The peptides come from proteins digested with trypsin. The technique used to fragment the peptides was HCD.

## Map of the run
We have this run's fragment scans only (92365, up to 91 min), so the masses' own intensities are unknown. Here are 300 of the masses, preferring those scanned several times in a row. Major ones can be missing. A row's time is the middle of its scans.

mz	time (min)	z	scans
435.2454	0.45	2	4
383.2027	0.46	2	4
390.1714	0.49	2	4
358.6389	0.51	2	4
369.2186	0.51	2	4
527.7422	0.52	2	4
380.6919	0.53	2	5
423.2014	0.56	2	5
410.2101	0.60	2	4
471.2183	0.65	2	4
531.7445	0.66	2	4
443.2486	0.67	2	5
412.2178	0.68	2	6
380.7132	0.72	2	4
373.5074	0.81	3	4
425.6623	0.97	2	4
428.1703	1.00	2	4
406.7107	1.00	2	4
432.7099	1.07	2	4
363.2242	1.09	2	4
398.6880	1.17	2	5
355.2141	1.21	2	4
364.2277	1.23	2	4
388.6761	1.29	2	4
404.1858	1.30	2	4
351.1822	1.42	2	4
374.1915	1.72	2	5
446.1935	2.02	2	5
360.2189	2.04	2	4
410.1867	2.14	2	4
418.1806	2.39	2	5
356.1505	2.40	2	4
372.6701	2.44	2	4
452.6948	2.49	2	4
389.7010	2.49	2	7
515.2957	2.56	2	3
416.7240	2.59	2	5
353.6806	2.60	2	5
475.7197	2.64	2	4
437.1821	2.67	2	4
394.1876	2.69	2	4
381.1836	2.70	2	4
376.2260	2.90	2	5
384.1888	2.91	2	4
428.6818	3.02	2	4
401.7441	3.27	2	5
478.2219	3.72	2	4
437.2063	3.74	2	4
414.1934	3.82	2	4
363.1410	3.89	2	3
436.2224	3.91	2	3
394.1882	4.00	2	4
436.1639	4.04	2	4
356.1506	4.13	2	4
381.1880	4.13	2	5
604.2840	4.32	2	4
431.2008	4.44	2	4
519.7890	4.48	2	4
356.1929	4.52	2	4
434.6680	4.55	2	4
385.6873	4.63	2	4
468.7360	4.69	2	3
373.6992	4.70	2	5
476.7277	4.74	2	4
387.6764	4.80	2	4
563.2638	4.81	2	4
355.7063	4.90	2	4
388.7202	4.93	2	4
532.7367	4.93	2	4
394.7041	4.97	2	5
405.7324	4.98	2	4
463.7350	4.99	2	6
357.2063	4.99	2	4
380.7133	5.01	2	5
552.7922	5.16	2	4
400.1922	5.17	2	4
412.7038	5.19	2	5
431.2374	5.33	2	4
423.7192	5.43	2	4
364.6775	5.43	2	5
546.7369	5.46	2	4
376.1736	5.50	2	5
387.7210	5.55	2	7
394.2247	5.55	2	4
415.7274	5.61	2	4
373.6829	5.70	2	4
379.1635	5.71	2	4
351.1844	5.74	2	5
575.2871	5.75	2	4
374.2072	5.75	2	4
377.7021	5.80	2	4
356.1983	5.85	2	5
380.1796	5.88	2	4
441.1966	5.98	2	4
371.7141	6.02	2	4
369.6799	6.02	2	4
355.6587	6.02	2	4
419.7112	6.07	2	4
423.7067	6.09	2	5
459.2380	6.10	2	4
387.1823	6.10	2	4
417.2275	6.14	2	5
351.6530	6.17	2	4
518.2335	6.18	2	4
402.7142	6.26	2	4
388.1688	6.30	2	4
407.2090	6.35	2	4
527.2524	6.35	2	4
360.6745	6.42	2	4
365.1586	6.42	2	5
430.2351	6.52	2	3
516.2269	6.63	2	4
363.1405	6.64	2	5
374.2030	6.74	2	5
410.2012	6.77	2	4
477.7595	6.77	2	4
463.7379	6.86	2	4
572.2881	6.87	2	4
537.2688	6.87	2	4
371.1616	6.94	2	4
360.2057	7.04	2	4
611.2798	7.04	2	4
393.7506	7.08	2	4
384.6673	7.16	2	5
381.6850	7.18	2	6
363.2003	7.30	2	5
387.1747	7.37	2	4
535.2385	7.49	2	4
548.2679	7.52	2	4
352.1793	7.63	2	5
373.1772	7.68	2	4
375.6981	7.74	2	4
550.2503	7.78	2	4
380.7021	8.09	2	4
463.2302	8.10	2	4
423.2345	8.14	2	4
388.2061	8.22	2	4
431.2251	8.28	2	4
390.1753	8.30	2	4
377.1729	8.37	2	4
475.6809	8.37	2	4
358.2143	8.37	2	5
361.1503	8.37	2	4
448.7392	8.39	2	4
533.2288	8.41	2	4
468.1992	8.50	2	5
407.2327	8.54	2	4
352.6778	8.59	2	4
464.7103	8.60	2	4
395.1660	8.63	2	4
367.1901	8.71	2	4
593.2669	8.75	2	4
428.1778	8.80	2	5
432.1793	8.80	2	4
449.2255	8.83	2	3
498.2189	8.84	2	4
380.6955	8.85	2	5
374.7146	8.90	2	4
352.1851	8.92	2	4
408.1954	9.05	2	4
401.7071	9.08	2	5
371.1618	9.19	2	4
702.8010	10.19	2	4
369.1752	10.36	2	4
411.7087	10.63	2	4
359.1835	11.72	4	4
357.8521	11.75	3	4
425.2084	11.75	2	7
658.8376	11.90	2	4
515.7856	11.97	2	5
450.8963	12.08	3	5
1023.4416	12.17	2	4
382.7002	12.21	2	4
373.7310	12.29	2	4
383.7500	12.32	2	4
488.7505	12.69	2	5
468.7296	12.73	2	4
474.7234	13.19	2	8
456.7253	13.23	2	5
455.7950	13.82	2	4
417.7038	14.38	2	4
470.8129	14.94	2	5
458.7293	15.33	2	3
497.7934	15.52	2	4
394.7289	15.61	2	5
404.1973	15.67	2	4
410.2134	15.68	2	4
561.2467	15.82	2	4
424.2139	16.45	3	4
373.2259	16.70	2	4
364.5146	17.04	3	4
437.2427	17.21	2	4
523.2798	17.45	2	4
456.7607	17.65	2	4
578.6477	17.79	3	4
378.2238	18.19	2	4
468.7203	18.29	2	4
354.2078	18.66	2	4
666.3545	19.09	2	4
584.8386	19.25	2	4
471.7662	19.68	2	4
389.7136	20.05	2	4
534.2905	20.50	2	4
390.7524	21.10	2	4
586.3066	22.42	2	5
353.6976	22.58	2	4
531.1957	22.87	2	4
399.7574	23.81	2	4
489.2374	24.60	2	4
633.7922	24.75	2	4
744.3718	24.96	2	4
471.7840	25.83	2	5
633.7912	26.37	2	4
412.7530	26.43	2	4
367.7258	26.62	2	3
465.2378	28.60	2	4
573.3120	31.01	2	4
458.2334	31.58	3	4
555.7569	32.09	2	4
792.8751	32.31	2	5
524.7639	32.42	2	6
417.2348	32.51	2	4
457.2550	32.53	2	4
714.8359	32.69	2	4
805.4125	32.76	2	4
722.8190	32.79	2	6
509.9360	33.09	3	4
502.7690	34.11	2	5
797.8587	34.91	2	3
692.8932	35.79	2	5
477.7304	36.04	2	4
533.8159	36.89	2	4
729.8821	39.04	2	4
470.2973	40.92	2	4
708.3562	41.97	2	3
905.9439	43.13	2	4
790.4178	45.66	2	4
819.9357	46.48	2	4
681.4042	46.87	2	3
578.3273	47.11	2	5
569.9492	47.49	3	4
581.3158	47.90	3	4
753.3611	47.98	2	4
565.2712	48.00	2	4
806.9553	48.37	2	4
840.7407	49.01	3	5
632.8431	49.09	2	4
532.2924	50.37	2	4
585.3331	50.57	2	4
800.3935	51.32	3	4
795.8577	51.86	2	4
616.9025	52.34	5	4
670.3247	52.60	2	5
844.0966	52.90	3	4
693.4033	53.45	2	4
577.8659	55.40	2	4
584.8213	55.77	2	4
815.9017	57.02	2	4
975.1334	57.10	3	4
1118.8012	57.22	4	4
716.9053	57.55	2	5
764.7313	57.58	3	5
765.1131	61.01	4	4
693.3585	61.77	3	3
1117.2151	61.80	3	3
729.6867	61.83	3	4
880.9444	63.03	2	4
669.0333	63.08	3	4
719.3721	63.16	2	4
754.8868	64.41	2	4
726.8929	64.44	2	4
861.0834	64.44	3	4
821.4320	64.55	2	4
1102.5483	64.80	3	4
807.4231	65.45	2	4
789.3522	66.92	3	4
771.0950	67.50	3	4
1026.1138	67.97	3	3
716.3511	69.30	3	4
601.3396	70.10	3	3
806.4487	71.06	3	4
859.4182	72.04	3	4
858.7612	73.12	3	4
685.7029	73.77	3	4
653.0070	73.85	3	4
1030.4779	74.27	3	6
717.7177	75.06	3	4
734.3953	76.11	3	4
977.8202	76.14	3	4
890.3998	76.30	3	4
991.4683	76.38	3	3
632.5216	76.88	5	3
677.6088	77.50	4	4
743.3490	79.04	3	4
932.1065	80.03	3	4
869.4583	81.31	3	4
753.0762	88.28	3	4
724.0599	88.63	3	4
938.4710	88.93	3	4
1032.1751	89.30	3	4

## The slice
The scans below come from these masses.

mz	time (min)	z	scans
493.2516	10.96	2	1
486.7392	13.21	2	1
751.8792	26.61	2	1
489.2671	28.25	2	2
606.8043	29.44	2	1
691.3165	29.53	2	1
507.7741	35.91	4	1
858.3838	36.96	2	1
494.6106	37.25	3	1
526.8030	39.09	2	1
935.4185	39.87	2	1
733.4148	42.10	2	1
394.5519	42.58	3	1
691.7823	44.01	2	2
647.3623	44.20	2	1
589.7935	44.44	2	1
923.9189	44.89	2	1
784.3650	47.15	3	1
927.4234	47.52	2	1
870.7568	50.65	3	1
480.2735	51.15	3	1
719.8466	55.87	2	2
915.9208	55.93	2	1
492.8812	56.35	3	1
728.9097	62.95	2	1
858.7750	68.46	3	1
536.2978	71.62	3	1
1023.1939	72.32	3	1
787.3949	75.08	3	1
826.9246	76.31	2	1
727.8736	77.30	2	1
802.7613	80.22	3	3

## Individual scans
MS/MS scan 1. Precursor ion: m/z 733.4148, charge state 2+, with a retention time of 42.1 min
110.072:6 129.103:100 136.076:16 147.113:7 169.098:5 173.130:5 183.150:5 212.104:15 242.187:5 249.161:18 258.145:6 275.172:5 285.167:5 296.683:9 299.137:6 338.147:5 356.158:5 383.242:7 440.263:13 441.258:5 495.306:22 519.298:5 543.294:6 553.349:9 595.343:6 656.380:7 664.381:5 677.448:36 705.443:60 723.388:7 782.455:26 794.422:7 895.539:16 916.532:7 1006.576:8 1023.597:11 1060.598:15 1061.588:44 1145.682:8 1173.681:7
Best candidate: YLKPAVAGFLMQK (almost certain)
Peak annotations: 129.103 (y1-H2O+); 136.076 (Y immonium); 147.113 (y1+); 249.161 (a2+); 258.145 (y2-NH3+); 275.172 (y2+); 519.298 (y4+); 543.294 (internal PAVAGF); 595.343 (y11++); 723.388 (y6+); 782.455 (b8-H2O+); 794.422 (y7+); 1061.588 (y10+)

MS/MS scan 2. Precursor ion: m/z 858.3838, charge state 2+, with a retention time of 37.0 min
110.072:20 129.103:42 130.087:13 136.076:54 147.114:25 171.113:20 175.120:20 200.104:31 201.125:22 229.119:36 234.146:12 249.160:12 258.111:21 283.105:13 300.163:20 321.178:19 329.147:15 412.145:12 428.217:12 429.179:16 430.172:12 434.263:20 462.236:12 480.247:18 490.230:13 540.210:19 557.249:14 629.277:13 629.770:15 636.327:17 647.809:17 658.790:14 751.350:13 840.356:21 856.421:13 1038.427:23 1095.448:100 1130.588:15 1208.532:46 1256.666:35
Best candidate: LGSSYLGGDDDSDLSSK (almost certain)
Peak annotations: 129.103 (y1-H2O+); 130.087 (y1-NH3+); 136.076 (Y immonium); 147.114 (y1+); 171.113 (b2+); 201.125 (internal LS); 229.119 (internal DL); 234.146 (y2+); 321.178 (y3+); 434.263 (y4+); 490.230 (b5-H2O+); 636.327 (y6+); 751.350 (y7+); 1038.427 (y10+); 1095.448 (y11+); 1208.532 (y12+)

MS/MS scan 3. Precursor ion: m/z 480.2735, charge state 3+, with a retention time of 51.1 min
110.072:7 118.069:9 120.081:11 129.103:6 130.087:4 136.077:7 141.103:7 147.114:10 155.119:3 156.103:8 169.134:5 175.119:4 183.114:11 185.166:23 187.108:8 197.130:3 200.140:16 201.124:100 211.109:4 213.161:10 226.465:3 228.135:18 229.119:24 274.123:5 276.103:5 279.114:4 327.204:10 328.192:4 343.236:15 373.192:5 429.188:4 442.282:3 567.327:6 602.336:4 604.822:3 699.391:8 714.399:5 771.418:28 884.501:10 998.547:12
Best candidate: DIVLNLGFSHPVK (almost certain)
Peak annotations: 110.072 (H immonium); 120.081 (F immonium); 129.103 (y1-H2O+); 130.087 (y1-NH3+); 147.114 (y1+); 169.134 (internal PV-CO); 185.166 (internal IV-CO); 197.130 (internal PV); 200.140 (internal LN-CO); 201.124 (a2+); 211.109 (b2-H2O+); 213.161 (internal IV); 228.135 (internal LN); 229.119 (b2+); 327.204 (internal VLN); 328.192 (b3+); 343.236 (y3+); 429.188 (internal GFSH); 567.327 (y5+); 714.399 (y6+); 771.418 (y7+); 884.501 (y8+); 998.547 (y9+)

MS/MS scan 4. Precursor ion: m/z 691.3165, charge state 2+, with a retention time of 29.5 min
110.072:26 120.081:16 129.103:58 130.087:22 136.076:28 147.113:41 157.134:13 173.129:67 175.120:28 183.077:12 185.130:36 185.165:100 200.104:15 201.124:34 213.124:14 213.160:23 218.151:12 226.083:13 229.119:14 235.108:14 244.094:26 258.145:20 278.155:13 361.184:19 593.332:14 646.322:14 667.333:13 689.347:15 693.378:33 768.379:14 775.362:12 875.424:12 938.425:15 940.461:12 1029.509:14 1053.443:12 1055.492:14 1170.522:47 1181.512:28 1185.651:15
Best candidate: SIGADYEVADGER (almost certain)
Peak annotations: 136.076 (Y immonium); 173.129 (a2+); 175.120 (y1+); 201.124 (b2+); 244.094 (internal GAD); 258.145 (b3+); 361.184 (y3+); 646.322 (y6+); 775.362 (y7+); 938.425 (y8+); 1181.512 (y11+)

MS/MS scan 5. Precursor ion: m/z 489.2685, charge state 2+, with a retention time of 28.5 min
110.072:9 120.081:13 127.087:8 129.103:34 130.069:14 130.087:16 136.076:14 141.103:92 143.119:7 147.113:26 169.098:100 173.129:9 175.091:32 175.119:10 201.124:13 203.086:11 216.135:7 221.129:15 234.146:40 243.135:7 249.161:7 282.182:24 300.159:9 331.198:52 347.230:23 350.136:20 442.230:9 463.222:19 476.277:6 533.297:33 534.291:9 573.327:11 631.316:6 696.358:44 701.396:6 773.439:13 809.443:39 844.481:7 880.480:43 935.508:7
Best candidate: PALYGELSK (almost certain)
Peak annotations: 129.103 (y1-H2O+); 130.087 (y1-NH3+); 136.076 (Y immonium); 141.103 (a2+); 147.113 (y1+); 169.098 (b2+); 173.129 (internal LS-CO); 201.124 (internal LS); 216.135 (y2-H2O+); 234.146 (y2+); 243.135 (internal EL); 282.182 (b3+); 300.159 (internal GEL); 347.230 (y3+); 350.136 (internal YGE); 463.222 (internal LYGE); 476.277 (y4+); 533.297 (y5+); 631.316 (b6+); 696.358 (y6+); 809.443 (y7+); 880.480 (y8+)

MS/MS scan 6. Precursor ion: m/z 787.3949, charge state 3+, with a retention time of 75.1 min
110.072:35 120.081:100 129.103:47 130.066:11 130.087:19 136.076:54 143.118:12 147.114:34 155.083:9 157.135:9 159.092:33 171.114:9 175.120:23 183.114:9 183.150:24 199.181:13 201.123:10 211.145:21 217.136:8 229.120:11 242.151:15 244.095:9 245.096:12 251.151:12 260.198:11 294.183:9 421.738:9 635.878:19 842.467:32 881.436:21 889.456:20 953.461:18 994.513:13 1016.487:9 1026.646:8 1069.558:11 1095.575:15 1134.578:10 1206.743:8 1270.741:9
Best candidate: IDAWNSDTLPIYEPGLDDVVK (highly likely)
Peak annotations: 129.103 (y1-H2O+); 130.087 (y1-NH3+); 136.076 (Y immonium); 147.114 (y1+); 159.092 (W immonium); 201.123 (a2+); 229.120 (b2+); 421.738 (y8++); 842.467 (y8+); 1134.578 (y10+)

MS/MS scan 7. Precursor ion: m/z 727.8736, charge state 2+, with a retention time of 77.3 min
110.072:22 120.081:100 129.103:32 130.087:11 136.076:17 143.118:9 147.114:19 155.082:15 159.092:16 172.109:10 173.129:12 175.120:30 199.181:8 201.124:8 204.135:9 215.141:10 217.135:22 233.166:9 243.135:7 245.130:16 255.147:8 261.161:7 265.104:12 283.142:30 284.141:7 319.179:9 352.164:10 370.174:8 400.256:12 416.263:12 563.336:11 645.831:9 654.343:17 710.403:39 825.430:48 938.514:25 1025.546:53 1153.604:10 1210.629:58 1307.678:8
Best candidate: FPGQSIDFFGALR (almost certain)
Peak annotations: 120.081 (F immonium); 155.082 (internal PG); 173.129 (internal SI-CO); 175.120 (y1+); 201.124 (internal SI); 217.135 (a2+); 245.130 (b2+); 283.142 (internal PGQ); 284.141 (b3-H2O+); 370.174 (internal PGQS); 416.263 (y4+); 563.336 (y5+); 645.831 (y12-NH3++); 654.343 (y12++); 710.403 (y6+); 825.430 (y7+); 938.514 (y8+); 1025.546 (y9+); 1153.604 (y10+); 1210.629 (y11+); 1307.678 (y12+)

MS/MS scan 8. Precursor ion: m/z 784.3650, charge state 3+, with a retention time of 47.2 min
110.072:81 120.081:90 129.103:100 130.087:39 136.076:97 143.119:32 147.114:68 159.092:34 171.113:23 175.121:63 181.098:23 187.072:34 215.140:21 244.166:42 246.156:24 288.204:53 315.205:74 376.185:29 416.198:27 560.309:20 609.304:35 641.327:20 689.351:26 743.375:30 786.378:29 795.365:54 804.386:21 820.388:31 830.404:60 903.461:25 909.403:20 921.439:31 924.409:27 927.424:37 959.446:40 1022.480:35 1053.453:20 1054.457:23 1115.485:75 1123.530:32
Best candidate: LGRPEDDGSMGITTTMQ[Deamidated]AINDK (almost certain)
Peak annotations: 129.103 (y1-H2O+); 130.087 (y1-NH3+); 143.119 (a2+); 147.114 (y1+); 171.113 (b2+); 376.185 (y3+); 560.309 (y5+); 689.351 (y6+); 820.388 (y7+); 909.403 (b9-H2O+); 921.439 (y8+); 927.424 (b9+); 1022.480 (y9+); 1115.485 (b11+); 1123.530 (y10+)

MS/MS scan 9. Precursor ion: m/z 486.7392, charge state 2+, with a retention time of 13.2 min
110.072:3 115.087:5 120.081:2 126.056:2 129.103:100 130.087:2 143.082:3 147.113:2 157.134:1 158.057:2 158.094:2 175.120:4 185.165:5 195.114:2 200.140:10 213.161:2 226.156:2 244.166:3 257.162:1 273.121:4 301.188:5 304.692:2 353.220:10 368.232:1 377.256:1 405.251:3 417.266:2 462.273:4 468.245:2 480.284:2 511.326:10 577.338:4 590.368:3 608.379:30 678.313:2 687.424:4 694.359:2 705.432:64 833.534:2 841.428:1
Best candidate: not identified

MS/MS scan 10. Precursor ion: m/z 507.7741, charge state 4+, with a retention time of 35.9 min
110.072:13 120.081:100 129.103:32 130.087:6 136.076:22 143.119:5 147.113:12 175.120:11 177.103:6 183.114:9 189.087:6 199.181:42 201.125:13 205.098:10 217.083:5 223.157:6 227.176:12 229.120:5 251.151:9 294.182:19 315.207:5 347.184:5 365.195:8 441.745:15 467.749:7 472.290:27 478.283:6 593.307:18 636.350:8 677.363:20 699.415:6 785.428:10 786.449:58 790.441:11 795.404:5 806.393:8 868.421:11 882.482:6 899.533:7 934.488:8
Best candidate: HLNLDFQLIKDEETGKK (almost certain)
Peak annotations: 110.072 (H immonium); 120.081 (F immonium); 129.103 (y1-H2O+); 130.087 (y1-NH3+); 147.113 (y1+); 223.157 (a2+); 251.151 (b2+); 315.207 (y3-NH3+); 347.184 (b3-H2O+); 365.195 (b3+); 467.749 (y8++); 478.283 (b4+); 593.307 (b5+); 636.350 (y11-NH3++); 806.393 (y7+); 934.488 (y8+)

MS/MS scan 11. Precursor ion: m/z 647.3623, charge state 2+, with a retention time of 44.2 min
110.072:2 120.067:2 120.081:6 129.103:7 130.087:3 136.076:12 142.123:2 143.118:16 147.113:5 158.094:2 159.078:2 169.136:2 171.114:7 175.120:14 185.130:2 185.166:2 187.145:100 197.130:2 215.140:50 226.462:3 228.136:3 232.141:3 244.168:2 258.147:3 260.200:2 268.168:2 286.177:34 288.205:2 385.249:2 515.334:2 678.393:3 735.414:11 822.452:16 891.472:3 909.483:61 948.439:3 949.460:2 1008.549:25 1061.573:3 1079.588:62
Best candidate: TIAVSSGYNLLR (almost certain)
Peak annotations: 136.076 (Y immonium); 143.118 (internal AV-CO); 158.094 (y1-NH3+); 171.114 (internal AV); 175.120 (y1+); 185.130 (internal IA); 187.145 (a2+); 197.130 (b2-H2O+); 215.140 (b2+); 228.136 (internal NL); 258.147 (internal AVS); 268.168 (b3-H2O+); 286.177 (b3+); 288.205 (y2+); 385.249 (b4+); 515.334 (y4+); 678.393 (y5+); 735.414 (y6+); 822.452 (y7+); 891.472 (y8-H2O+); 909.483 (y8+); 1008.549 (y9+); 1061.573 (y10-H2O+); 1079.588 (y10+)

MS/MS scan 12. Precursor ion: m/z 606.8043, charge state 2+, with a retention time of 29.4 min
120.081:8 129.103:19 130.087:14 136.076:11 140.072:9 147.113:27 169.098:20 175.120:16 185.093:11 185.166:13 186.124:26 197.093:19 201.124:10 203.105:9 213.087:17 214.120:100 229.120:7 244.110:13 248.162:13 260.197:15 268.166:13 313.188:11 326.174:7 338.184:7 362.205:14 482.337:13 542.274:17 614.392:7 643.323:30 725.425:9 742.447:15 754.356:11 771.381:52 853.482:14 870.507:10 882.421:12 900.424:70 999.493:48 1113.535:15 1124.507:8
Best candidate: VNVEQTGFYR (almost certain)
Peak annotations: 120.081 (F immonium); 136.076 (Y immonium); 175.120 (y1+); 186.124 (a2+); 197.093 (b2-NH3+); 201.124 (internal VE-CO); 214.120 (b2+); 229.120 (internal VE); 313.188 (b3+); 338.184 (y2+); 542.274 (y4+); 643.323 (y5+); 754.356 (y6-NH3+); 771.381 (y6+); 882.421 (y7-H2O+); 900.424 (y7+); 999.493 (y8+); 1113.535 (y9+)

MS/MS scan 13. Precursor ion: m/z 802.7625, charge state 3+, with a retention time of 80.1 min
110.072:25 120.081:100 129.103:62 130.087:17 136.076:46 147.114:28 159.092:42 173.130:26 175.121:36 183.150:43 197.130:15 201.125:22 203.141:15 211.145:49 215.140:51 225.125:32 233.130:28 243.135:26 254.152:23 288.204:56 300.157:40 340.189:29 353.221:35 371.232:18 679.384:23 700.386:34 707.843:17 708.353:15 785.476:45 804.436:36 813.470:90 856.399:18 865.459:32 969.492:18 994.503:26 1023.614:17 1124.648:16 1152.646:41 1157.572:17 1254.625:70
Best candidate: RILEMGLPLEPYEWYLDLR (highly likely)
Peak annotations: 136.076 (Y immonium); 159.092 (W immonium); 175.121 (y1+); 183.150 (internal LP-CO); 211.145 (internal LP); 215.140 (internal LE-CO); 225.125 (internal LE-H2O); 243.135 (internal LE); 288.204 (y2+); 340.189 (y5++); 679.384 (y5+); 700.386 (b6+); 785.476 (a7+); 813.470 (b7+); 865.459 (y6+); 994.503 (y7+); 1023.614 (b9+); 1152.646 (b10+); 1157.572 (y8+); 1254.625 (y9+)

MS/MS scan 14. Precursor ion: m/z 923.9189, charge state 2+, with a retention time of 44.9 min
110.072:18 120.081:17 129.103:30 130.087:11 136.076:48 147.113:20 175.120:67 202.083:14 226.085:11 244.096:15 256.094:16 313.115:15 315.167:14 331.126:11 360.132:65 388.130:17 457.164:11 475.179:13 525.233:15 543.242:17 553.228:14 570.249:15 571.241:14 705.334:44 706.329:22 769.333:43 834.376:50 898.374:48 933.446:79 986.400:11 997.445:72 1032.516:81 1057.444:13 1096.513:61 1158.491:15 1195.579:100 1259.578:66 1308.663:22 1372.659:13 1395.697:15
Best candidate: GSENSLYVVEGM[Oxidation]QFDR (highly likely)
Peak annotations: 120.081 (F immonium); 136.076 (Y immonium); 175.120 (y1+); 202.083 (internal NS); 226.085 (internal EN-H2O); 244.096 (internal EN); 256.094 (b3-H2O+); 313.115 (internal SEN-H2O); 315.167 (internal NSL); 331.126 (internal SEN); 475.179 (b5+); 570.249 (b6-H2O+); 571.241 (b6-NH3+); 705.334 (y6-CH4SO+); 769.333 (y6+); 834.376 (y7-CH4SO+); 898.374 (y7+); 933.446 (y8-CH4SO+); 997.445 (y8+); 1032.516 (y9-CH4SO+); 1096.513 (y9+); 1195.579 (y10-CH4SO+); 1259.578 (y10+); 1308.663 (y11-CH4SO+); 1372.659 (y11+); 1395.697 (y12-CH4SO+)

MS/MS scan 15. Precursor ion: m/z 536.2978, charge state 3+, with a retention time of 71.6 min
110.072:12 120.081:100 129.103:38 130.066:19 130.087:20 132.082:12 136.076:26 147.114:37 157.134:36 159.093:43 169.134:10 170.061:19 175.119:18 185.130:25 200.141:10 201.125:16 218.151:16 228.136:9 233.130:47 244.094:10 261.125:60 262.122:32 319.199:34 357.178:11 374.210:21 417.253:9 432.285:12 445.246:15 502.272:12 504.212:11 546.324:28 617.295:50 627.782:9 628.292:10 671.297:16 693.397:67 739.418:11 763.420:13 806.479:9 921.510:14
Best candidate: LAPYIQDIFNITAK (almost certain)
Peak annotations: 120.081 (F immonium); 129.103 (y1-H2O+); 130.087 (y1-NH3+); 136.076 (Y immonium); 147.114 (y1+); 157.134 (a2+); 185.130 (b2+); 200.141 (y2-H2O+); 201.125 (y2-NH3+); 218.151 (y2+); 228.136 (internal NI); 233.130 (internal PY-CO); 244.094 (internal QD); 261.125 (internal PY); 262.122 (internal FN); 319.199 (y3+); 357.178 (internal IQD); 374.210 (internal PYI); 417.253 (a4+); 432.285 (y4+); 445.246 (b4+); 502.272 (internal PYIQ); 546.324 (y5+); 617.295 (internal PYIQD); 693.397 (y6+); 806.479 (y7+); 921.510 (y8+)

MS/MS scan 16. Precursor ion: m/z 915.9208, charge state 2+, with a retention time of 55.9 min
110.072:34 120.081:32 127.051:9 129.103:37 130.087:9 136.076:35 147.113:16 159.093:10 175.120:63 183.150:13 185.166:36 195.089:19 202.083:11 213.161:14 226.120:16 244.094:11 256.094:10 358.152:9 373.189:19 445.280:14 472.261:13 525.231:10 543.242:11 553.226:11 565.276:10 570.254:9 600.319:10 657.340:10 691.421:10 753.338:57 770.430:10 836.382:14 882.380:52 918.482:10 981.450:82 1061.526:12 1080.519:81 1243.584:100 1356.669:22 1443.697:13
Against scan 14, the neutral mass is about 16.00 Da lighter. The peaks in common include that scan's y1+. Shifted by that mass: that scan's y6+ to 753.338, y7+ to 882.380, y8+ to 981.450, y9+ to 1080.519, y10+ to 1243.584.
Best candidate: GSENSLYVVEGMQFDR (almost certain)
Peak annotations: 120.081 (F immonium); 127.051 (b2-H2O+); 136.076 (Y immonium); 175.120 (y1+); 202.083 (internal NS); 244.094 (internal EN); 256.094 (b3-H2O+); 565.276 (y4+); 570.254 (b6-H2O+); 753.338 (y6+); 882.380 (y7+); 981.450 (y8+); 1080.519 (y9+); 1243.584 (y10+); 1356.669 (y11+); 1443.697 (y12+)

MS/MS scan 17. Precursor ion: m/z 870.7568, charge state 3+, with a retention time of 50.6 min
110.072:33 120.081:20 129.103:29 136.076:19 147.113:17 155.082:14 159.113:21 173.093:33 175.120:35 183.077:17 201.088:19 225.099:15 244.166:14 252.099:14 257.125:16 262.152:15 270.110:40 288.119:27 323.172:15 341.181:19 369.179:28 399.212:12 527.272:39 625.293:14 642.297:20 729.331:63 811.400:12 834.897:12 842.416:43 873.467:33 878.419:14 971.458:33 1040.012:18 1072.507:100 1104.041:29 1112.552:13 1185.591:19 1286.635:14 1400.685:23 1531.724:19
Best candidate: EASVQQLVSHMNTITELSDQHSR (more likely than not)
Peak annotations: 110.072 (H immonium); 173.093 (a2+); 175.120 (y1+); 183.077 (b2-H2O+); 201.088 (b2+); 225.099 (internal SH); 257.125 (internal QQ); 262.152 (y2+); 270.110 (b3-H2O+); 288.119 (b3+); 369.179 (b4-H2O+); 399.212 (y3+); 527.272 (y4+); 625.293 (b6-H2O+); 642.297 (y5+); 729.331 (y6+); 811.400 (b15-H2O++); 834.897 (y14++); 842.416 (y7+); 878.419 (y15++); 971.458 (y8+); 1040.012 (y18-NH3++); 1072.507 (y9+); 1104.041 (y19-NH3++); 1112.552 (y19++); 1185.591 (y10+); 1286.635 (y11+); 1400.685 (y12+); 1531.724 (y13+)

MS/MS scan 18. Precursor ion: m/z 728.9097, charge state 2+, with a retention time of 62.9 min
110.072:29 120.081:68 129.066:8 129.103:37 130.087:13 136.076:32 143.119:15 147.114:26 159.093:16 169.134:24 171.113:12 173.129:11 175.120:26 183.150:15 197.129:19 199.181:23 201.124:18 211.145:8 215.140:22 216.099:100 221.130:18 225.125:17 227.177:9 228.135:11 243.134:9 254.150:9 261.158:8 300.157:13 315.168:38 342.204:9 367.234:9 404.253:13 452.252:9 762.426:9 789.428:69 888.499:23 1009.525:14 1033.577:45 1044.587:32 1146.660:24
Best candidate: ELGIGVVPYSPLGR (highly likely)
Peak annotations: 136.076 (Y immonium); 175.120 (y1+); 215.140 (a2+); 225.125 (b2-H2O+); 228.135 (internal GIG); 243.134 (b2+); 300.157 (b3+); 452.252 (b5-H2O+); 789.428 (y7+); 888.499 (y8+); 1044.587 (y10+)

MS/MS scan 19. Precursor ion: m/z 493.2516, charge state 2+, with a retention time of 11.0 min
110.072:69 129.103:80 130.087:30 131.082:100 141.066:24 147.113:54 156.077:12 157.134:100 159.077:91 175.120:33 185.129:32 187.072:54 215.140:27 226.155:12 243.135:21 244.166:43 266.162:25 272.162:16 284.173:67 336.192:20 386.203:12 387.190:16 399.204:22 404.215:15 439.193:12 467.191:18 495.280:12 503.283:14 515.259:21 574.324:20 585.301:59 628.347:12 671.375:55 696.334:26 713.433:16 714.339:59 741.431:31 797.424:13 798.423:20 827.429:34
Best candidate: SALESVDHK (almost certain)
Peak annotations: 110.072 (H immonium); 129.103 (y1-H2O+); 130.087 (y1-NH3+); 131.082 (a2+); 141.066 (b2-H2O+); 147.113 (y1+); 157.134 (internal AL-CO); 159.077 (b2+); 185.129 (internal AL); 215.140 (internal LE-CO); 243.135 (internal LE); 244.166 (a3+); 266.162 (y2-H2O+); 272.162 (b3+); 284.173 (y2+); 399.204 (y3+); 439.193 (internal SVDH); 585.301 (y5+); 696.334 (y6-H2O+); 714.339 (y6+); 827.429 (y7+)

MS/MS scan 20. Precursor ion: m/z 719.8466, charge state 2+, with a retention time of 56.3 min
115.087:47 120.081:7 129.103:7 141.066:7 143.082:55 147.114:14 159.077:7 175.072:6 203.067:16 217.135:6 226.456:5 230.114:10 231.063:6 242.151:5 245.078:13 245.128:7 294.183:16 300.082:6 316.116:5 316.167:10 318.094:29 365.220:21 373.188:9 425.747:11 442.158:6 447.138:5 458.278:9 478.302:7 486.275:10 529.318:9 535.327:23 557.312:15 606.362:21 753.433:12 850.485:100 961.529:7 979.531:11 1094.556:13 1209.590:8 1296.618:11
Best candidate: AASDDEPFAGLAFK (almost certain)
Peak annotations: 115.087 (a2+); 120.081 (F immonium); 129.103 (y1-H2O+); 141.066 (internal AS-H2O); 143.082 (b2+); 147.114 (y1+); 159.077 (internal AS); 175.072 (internal SD-CO); 203.067 (internal SD); 217.135 (internal PF-CO); 230.114 (b3+); 231.063 (internal DD); 242.151 (internal AGL); 245.078 (internal DE); 245.128 (internal PF); 294.183 (y2+); 300.082 (internal SDD-H2O); 316.167 (internal PFA); 318.094 (internal SDD); 365.220 (y3+); 373.188 (internal PFAG); 425.747 (y8++); 442.158 (b5-H2O+); 447.138 (internal SDDE); 478.302 (y4+); 486.275 (internal PFAGL); 535.327 (y5+); 557.312 (internal PFAGLA); 606.362 (y6+); 753.433 (y7+); 850.485 (y8+); 979.531 (y9+); 1094.556 (y10+); 1209.590 (y11+); 1296.618 (y12+)

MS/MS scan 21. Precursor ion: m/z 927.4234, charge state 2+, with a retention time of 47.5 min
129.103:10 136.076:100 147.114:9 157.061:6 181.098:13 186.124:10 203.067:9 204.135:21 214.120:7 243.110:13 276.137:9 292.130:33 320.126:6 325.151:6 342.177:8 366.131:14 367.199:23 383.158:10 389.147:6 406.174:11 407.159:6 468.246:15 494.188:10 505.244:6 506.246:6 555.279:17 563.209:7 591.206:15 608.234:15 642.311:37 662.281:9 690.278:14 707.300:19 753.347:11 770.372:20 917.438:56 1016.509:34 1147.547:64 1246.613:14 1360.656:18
Best candidate: SDYQNVMVFQSSTYGK (almost certain)
Peak annotations: 129.103 (y1-H2O+); 136.076 (Y immonium); 147.114 (y1+); 186.124 (y2-H2O+); 203.067 (b2+); 204.135 (y2+); 214.120 (internal NV); 243.110 (internal QN); 276.137 (internal FQ); 292.130 (internal YQ); 342.177 (internal QNV); 366.131 (b3+); 367.199 (y3+); 406.174 (internal YQN); 407.159 (internal DYQ); 468.246 (y4+); 494.188 (b4+); 505.244 (internal YQNV); 506.246 (internal MVFQ); 555.279 (y5+); 591.206 (b5-NH3+); 608.234 (b5+); 642.311 (y6+); 690.278 (b6-NH3+); 707.300 (b6+); 753.347 (y7-NH3+); 770.372 (y7+); 917.438 (y8+); 1016.509 (y9+); 1147.547 (y10+); 1246.613 (y11+); 1360.656 (y12+)

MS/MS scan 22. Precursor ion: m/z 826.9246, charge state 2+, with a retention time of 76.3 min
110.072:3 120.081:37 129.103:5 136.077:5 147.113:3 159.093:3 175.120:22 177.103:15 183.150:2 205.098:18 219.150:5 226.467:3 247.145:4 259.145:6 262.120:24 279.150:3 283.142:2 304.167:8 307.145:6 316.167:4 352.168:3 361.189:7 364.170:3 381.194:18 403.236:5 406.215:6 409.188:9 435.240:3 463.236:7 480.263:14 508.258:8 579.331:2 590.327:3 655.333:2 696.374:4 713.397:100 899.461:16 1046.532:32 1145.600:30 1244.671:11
Best candidate: GFGFVVFADPNVLDR (almost certain)
Peak annotations: 120.081 (F immonium); 175.120 (y1+); 177.103 (a2+); 205.098 (b2+); 219.150 (internal FV-CO); 247.145 (internal FV); 262.120 (b3+); 304.167 (internal GFV); 352.168 (internal FGF); 381.194 (a4+); 403.236 (y3+); 409.188 (b4+); 480.263 (a5+); 508.258 (b5+); 696.374 (y12++); 713.397 (y6+); 899.461 (y8+); 1046.532 (y9+); 1145.600 (y10+); 1244.671 (y11+)

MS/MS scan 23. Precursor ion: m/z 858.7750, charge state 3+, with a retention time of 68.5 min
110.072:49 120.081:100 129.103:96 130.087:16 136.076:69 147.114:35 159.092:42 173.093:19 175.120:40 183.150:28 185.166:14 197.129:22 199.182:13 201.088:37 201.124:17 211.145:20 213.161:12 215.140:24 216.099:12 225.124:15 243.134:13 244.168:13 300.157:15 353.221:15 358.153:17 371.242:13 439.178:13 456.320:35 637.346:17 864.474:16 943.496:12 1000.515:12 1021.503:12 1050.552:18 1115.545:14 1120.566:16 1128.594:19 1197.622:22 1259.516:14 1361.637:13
Best candidate: SKDGGLDVIETYVFWNIHEPVR (about even) or SKDGGLDVIETYVFWNLHEPVR (less likely)
The sequence fits with Ile and with Leu.
Peak annotations (top candidate): 110.072 (H immonium); 120.081 (F immonium); 136.076 (Y immonium); 159.092 (W immonium); 175.120 (y1+); 185.166 (internal VI-CO); 197.129 (internal PV); 213.161 (internal VI); 215.140 (internal IE-CO); 225.124 (internal IE-H2O); 243.134 (internal IE); 371.242 (y3+); 637.346 (y5+); 864.474 (y7+); 1050.552 (y8+); 1197.622 (y9+)

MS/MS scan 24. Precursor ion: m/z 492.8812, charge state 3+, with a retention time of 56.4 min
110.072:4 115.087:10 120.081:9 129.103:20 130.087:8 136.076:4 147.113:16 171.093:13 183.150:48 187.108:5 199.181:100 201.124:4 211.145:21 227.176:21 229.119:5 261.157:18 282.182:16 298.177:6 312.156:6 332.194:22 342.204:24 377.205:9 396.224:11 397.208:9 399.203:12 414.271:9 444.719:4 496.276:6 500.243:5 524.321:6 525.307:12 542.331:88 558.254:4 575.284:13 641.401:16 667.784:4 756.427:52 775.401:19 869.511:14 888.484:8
Best candidate: AASDDEPFAGLAFK plus a calcium ion in place of two protons (+37.947 Da), site not determined (about even)
Peak annotations: 115.087 (a2+); 120.081 (F immonium); 129.103 (y1-H2O+); 130.087 (y1-NH3+); 147.113 (y1+); 667.784 (y12++)

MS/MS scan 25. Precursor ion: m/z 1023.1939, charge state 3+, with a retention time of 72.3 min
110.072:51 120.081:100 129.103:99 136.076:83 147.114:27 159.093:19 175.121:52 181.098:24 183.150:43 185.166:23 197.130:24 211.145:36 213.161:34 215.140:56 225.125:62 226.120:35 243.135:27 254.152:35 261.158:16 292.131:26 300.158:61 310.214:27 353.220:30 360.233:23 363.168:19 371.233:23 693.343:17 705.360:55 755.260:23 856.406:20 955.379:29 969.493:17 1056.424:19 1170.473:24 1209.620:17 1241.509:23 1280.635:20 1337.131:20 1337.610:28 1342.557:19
Best candidate: YQAYELIHARWAMLGAAGFVIPEAFNK isolated at M+1 (less likely)
Peak annotations: 110.072 (H immonium); 120.081 (F immonium); 129.103 (y1-H2O+); 136.076 (Y immonium); 147.114 (y1+); 159.093 (W immonium); 261.158 (y2+); 292.131 (b2+); 310.214 (internal VIP); 360.233 (internal FVI); 363.168 (b3+); 705.360 (y6+)

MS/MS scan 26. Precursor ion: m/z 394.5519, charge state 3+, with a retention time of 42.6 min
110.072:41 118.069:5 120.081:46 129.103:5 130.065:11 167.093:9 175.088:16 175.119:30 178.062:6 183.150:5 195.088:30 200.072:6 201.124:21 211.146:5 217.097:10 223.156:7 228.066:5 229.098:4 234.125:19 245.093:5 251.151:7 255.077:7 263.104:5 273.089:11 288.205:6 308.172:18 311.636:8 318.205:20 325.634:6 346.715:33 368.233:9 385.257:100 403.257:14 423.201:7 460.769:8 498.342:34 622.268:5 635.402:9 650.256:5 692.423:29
Best candidate: NFDIGHIPLR (almost certain)
Peak annotations: 110.072 (H immonium); 120.081 (F immonium); 167.093 (internal GH-CO); 175.119 (y1+); 183.150 (internal IP-CO); 195.088 (internal GH); 211.146 (internal IP); 223.156 (internal HI-CO); 234.125 (a2+); 245.093 (b2-NH3+); 251.151 (internal HI); 263.104 (internal FD); 288.205 (y2+); 308.172 (internal IGH); 318.205 (y5++); 346.715 (y6++); 368.233 (y3-NH3+); 385.257 (y3+); 403.257 (y7++); 423.201 (internal DIGH); 460.769 (y8++); 498.342 (y4+); 635.402 (y5+); 692.423 (y6+)

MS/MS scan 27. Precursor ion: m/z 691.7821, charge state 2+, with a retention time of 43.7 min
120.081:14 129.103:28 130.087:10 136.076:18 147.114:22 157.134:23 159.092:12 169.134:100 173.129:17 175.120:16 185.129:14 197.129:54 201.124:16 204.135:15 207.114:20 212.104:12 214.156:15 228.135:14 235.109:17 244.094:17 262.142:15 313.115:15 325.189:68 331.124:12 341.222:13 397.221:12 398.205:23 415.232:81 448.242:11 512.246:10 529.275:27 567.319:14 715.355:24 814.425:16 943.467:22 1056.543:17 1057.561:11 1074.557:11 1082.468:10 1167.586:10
Best candidate: no reliable match

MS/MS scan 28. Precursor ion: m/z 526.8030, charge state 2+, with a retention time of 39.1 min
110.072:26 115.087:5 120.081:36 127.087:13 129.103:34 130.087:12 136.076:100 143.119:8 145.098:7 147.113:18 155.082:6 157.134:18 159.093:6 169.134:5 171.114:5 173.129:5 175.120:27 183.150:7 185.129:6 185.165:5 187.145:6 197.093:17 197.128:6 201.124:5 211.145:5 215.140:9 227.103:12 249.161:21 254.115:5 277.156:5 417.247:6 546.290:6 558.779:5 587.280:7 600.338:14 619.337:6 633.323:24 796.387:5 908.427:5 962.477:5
Best candidate: IPEIPQDLK (more likely than not) or PLEDPLQLK (less likely)
Different peptides fit this precursor.
Peak annotations (top candidate): 129.103 (y1-H2O+); 130.087 (y1-NH3+); 147.113 (y1+); 183.150 (a2+); 211.145 (b2+); 600.338 (y5+)

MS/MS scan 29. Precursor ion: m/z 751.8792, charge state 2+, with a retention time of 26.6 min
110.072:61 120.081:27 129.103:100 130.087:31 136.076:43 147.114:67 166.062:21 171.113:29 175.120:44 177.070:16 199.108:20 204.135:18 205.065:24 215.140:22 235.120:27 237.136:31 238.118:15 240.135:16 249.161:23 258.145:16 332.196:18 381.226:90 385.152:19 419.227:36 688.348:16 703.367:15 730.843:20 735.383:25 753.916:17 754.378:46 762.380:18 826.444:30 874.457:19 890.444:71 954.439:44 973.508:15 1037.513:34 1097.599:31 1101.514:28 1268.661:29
Best candidate: LYGASHLELENEK (about even)
Peak annotations: 110.072 (H immonium); 129.103 (y1-H2O+); 130.087 (y1-NH3+); 136.076 (Y immonium); 147.114 (y1+); 249.161 (a2+); 258.145 (y2-H2O+); 874.457 (y7+)

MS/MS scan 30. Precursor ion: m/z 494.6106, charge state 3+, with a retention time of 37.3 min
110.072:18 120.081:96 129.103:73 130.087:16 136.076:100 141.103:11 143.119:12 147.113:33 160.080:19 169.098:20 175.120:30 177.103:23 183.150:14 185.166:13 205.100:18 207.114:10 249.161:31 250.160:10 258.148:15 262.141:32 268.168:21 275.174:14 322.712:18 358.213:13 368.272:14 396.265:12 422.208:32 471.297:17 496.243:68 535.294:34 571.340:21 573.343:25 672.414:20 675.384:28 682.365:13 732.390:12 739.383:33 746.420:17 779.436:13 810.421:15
Against scan 1, the neutral mass is about 15.99 Da heavier. The peaks in common include scan 1's y1+ and y2+. Moved by the same mass: scan 1's y4+ to 535.294, y6+ to 739.383, y7+ to 810.421.
Best candidate: YLKPAVAGFLM[Oxidation]QK (almost certain)
Peak annotations: 120.081 (F immonium); 129.103 (y1-H2O+); 130.087 (y1-NH3+); 136.076 (Y immonium); 141.103 (internal PA-CO); 147.113 (y1+); 169.098 (internal PA); 177.103 (internal GF-CO); 205.100 (internal GF); 249.161 (a2+); 258.148 (y2-NH3+); 268.168 (internal PAV); 275.174 (y2+); 358.213 (y3-CH4SO+); 396.265 (internal KPAV); 422.208 (y3+); 471.297 (y4-CH4SO+); 535.294 (y4+); 573.343 (b5+); 672.414 (b6+); 675.384 (y6-CH4SO+); 682.365 (y5+); 739.383 (y6+); 746.420 (y7-CH4SO+); 810.421 (y7+)

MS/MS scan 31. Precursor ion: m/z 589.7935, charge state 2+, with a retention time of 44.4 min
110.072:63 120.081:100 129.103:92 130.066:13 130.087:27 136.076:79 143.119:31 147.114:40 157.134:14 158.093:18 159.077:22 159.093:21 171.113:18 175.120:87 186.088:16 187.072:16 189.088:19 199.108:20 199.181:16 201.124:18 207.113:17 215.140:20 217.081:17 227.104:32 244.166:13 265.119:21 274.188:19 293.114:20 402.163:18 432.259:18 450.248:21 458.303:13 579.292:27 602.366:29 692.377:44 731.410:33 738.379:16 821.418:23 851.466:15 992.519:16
Best candidate: DAGGFEAVVTGR (highly likely)
Peak annotations: 120.081 (F immonium); 158.093 (y1-NH3+); 159.077 (a2+); 175.120 (y1+); 186.088 (internal AGG); 187.072 (b2+); 432.259 (y4+); 602.366 (y6+); 731.410 (y7+); 992.519 (y10+)
Likely co-fragmented peptide: SENAVQANMELEFQR, 3+, precursor 589.28. Ions: 217.081 (b2+); 402.163 (b4+); 450.248 (y3+); 579.292 (y4+); 692.377 (y5+); 821.418 (y6+)

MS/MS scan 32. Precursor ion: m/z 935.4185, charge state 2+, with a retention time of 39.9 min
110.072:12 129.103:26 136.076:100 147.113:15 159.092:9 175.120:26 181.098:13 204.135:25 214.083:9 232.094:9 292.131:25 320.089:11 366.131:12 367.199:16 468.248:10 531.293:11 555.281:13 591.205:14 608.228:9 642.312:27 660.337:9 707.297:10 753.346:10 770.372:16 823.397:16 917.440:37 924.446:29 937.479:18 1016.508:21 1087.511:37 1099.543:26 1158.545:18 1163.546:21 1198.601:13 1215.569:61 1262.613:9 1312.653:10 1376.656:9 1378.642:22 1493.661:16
Relative to scan 21, this peptide measures about 15.99 Da heavier. Shared peaks include scan 21's y2+, y3+, y4+, y5+, y6+, y7+, y8+ and y9+. Moved by the same mass: scan 21's y10+ to 1163.546, y11+ to 1262.613, y12+ to 1376.656.
Best candidate: SDYQNVM[Oxidation]VFQSSTYGK (almost certain)
Peak annotations: 129.103 (y1-H2O+); 136.076 (Y immonium); 147.113 (y1+); 204.135 (y2+); 292.131 (internal YQ); 366.131 (b3+); 367.199 (y3+); 468.248 (y4+); 555.281 (y5+); 591.205 (b5-NH3+); 608.228 (b5+); 642.312 (y6+); 707.297 (b6+); 753.346 (y7-NH3+); 770.372 (y7+); 917.440 (y8+); 1016.508 (y9+); 1099.543 (y10-CH4SO+); 1163.546 (y10+); 1262.613 (y11+); 1312.653 (y12-CH4SO+); 1376.656 (y12+)

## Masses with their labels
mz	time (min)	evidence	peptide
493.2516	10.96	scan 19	SALESVDHK
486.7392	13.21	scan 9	not assigned
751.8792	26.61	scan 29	LYGASHLELENEK (uncertain)
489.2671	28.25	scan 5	PALYGELSK
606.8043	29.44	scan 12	VNVEQTGFYR
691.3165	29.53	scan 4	SIGADYEVADGER
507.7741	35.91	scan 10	HLNLDFQLIKDEETGKK
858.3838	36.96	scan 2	LGSSYLGGDDDSDLSSK
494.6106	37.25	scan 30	YLKPAVAGFLM[Oxidation]QK
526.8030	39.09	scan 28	IPEIPQDLK (uncertain)
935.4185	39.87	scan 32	SDYQNVM[Oxidation]VFQSSTYGK
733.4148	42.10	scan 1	YLKPAVAGFLMQK
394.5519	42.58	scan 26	NFDIGHIPLR
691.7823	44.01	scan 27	not assigned
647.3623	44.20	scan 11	TIAVSSGYNLLR
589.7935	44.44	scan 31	DAGGFEAVVTGR
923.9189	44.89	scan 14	GSENSLYVVEGM[Oxidation]QFDR
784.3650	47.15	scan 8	LGRPEDDGSMGITTTMQ[Deamidated]AINDK
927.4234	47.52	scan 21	SDYQNVMVFQSSTYGK
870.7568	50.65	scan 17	EASVQQLVSHMNTITELSDQHSR (uncertain)
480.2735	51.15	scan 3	DIVLNLGFSHPVK
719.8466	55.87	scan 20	AASDDEPFAGLAFK
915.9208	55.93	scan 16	GSENSLYVVEGMQFDR
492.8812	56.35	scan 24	AASDDEPFAGLAFK and a calcium ion in place of two protons (+37.947 Da), position not fixed by the fragments (only a guess)
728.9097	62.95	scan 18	ELGIGVVPYSPLGR
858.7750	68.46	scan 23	SKDGGLDVIETYVFWNIHEPVR (I or L uncertain)
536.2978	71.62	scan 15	LAPYIQDIFNITAK
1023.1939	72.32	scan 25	YQAYELIHARWAMLGAAGFVIPEAFNK isolated at M+1 (only a guess)
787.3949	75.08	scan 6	IDAWNSDTLPIYEPGLDDVVK
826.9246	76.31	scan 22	GFGFVVFADPNVLDR
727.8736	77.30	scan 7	FPGQSIDFFGALR
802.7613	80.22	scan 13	RILEMGLPLEPYEWYLDLR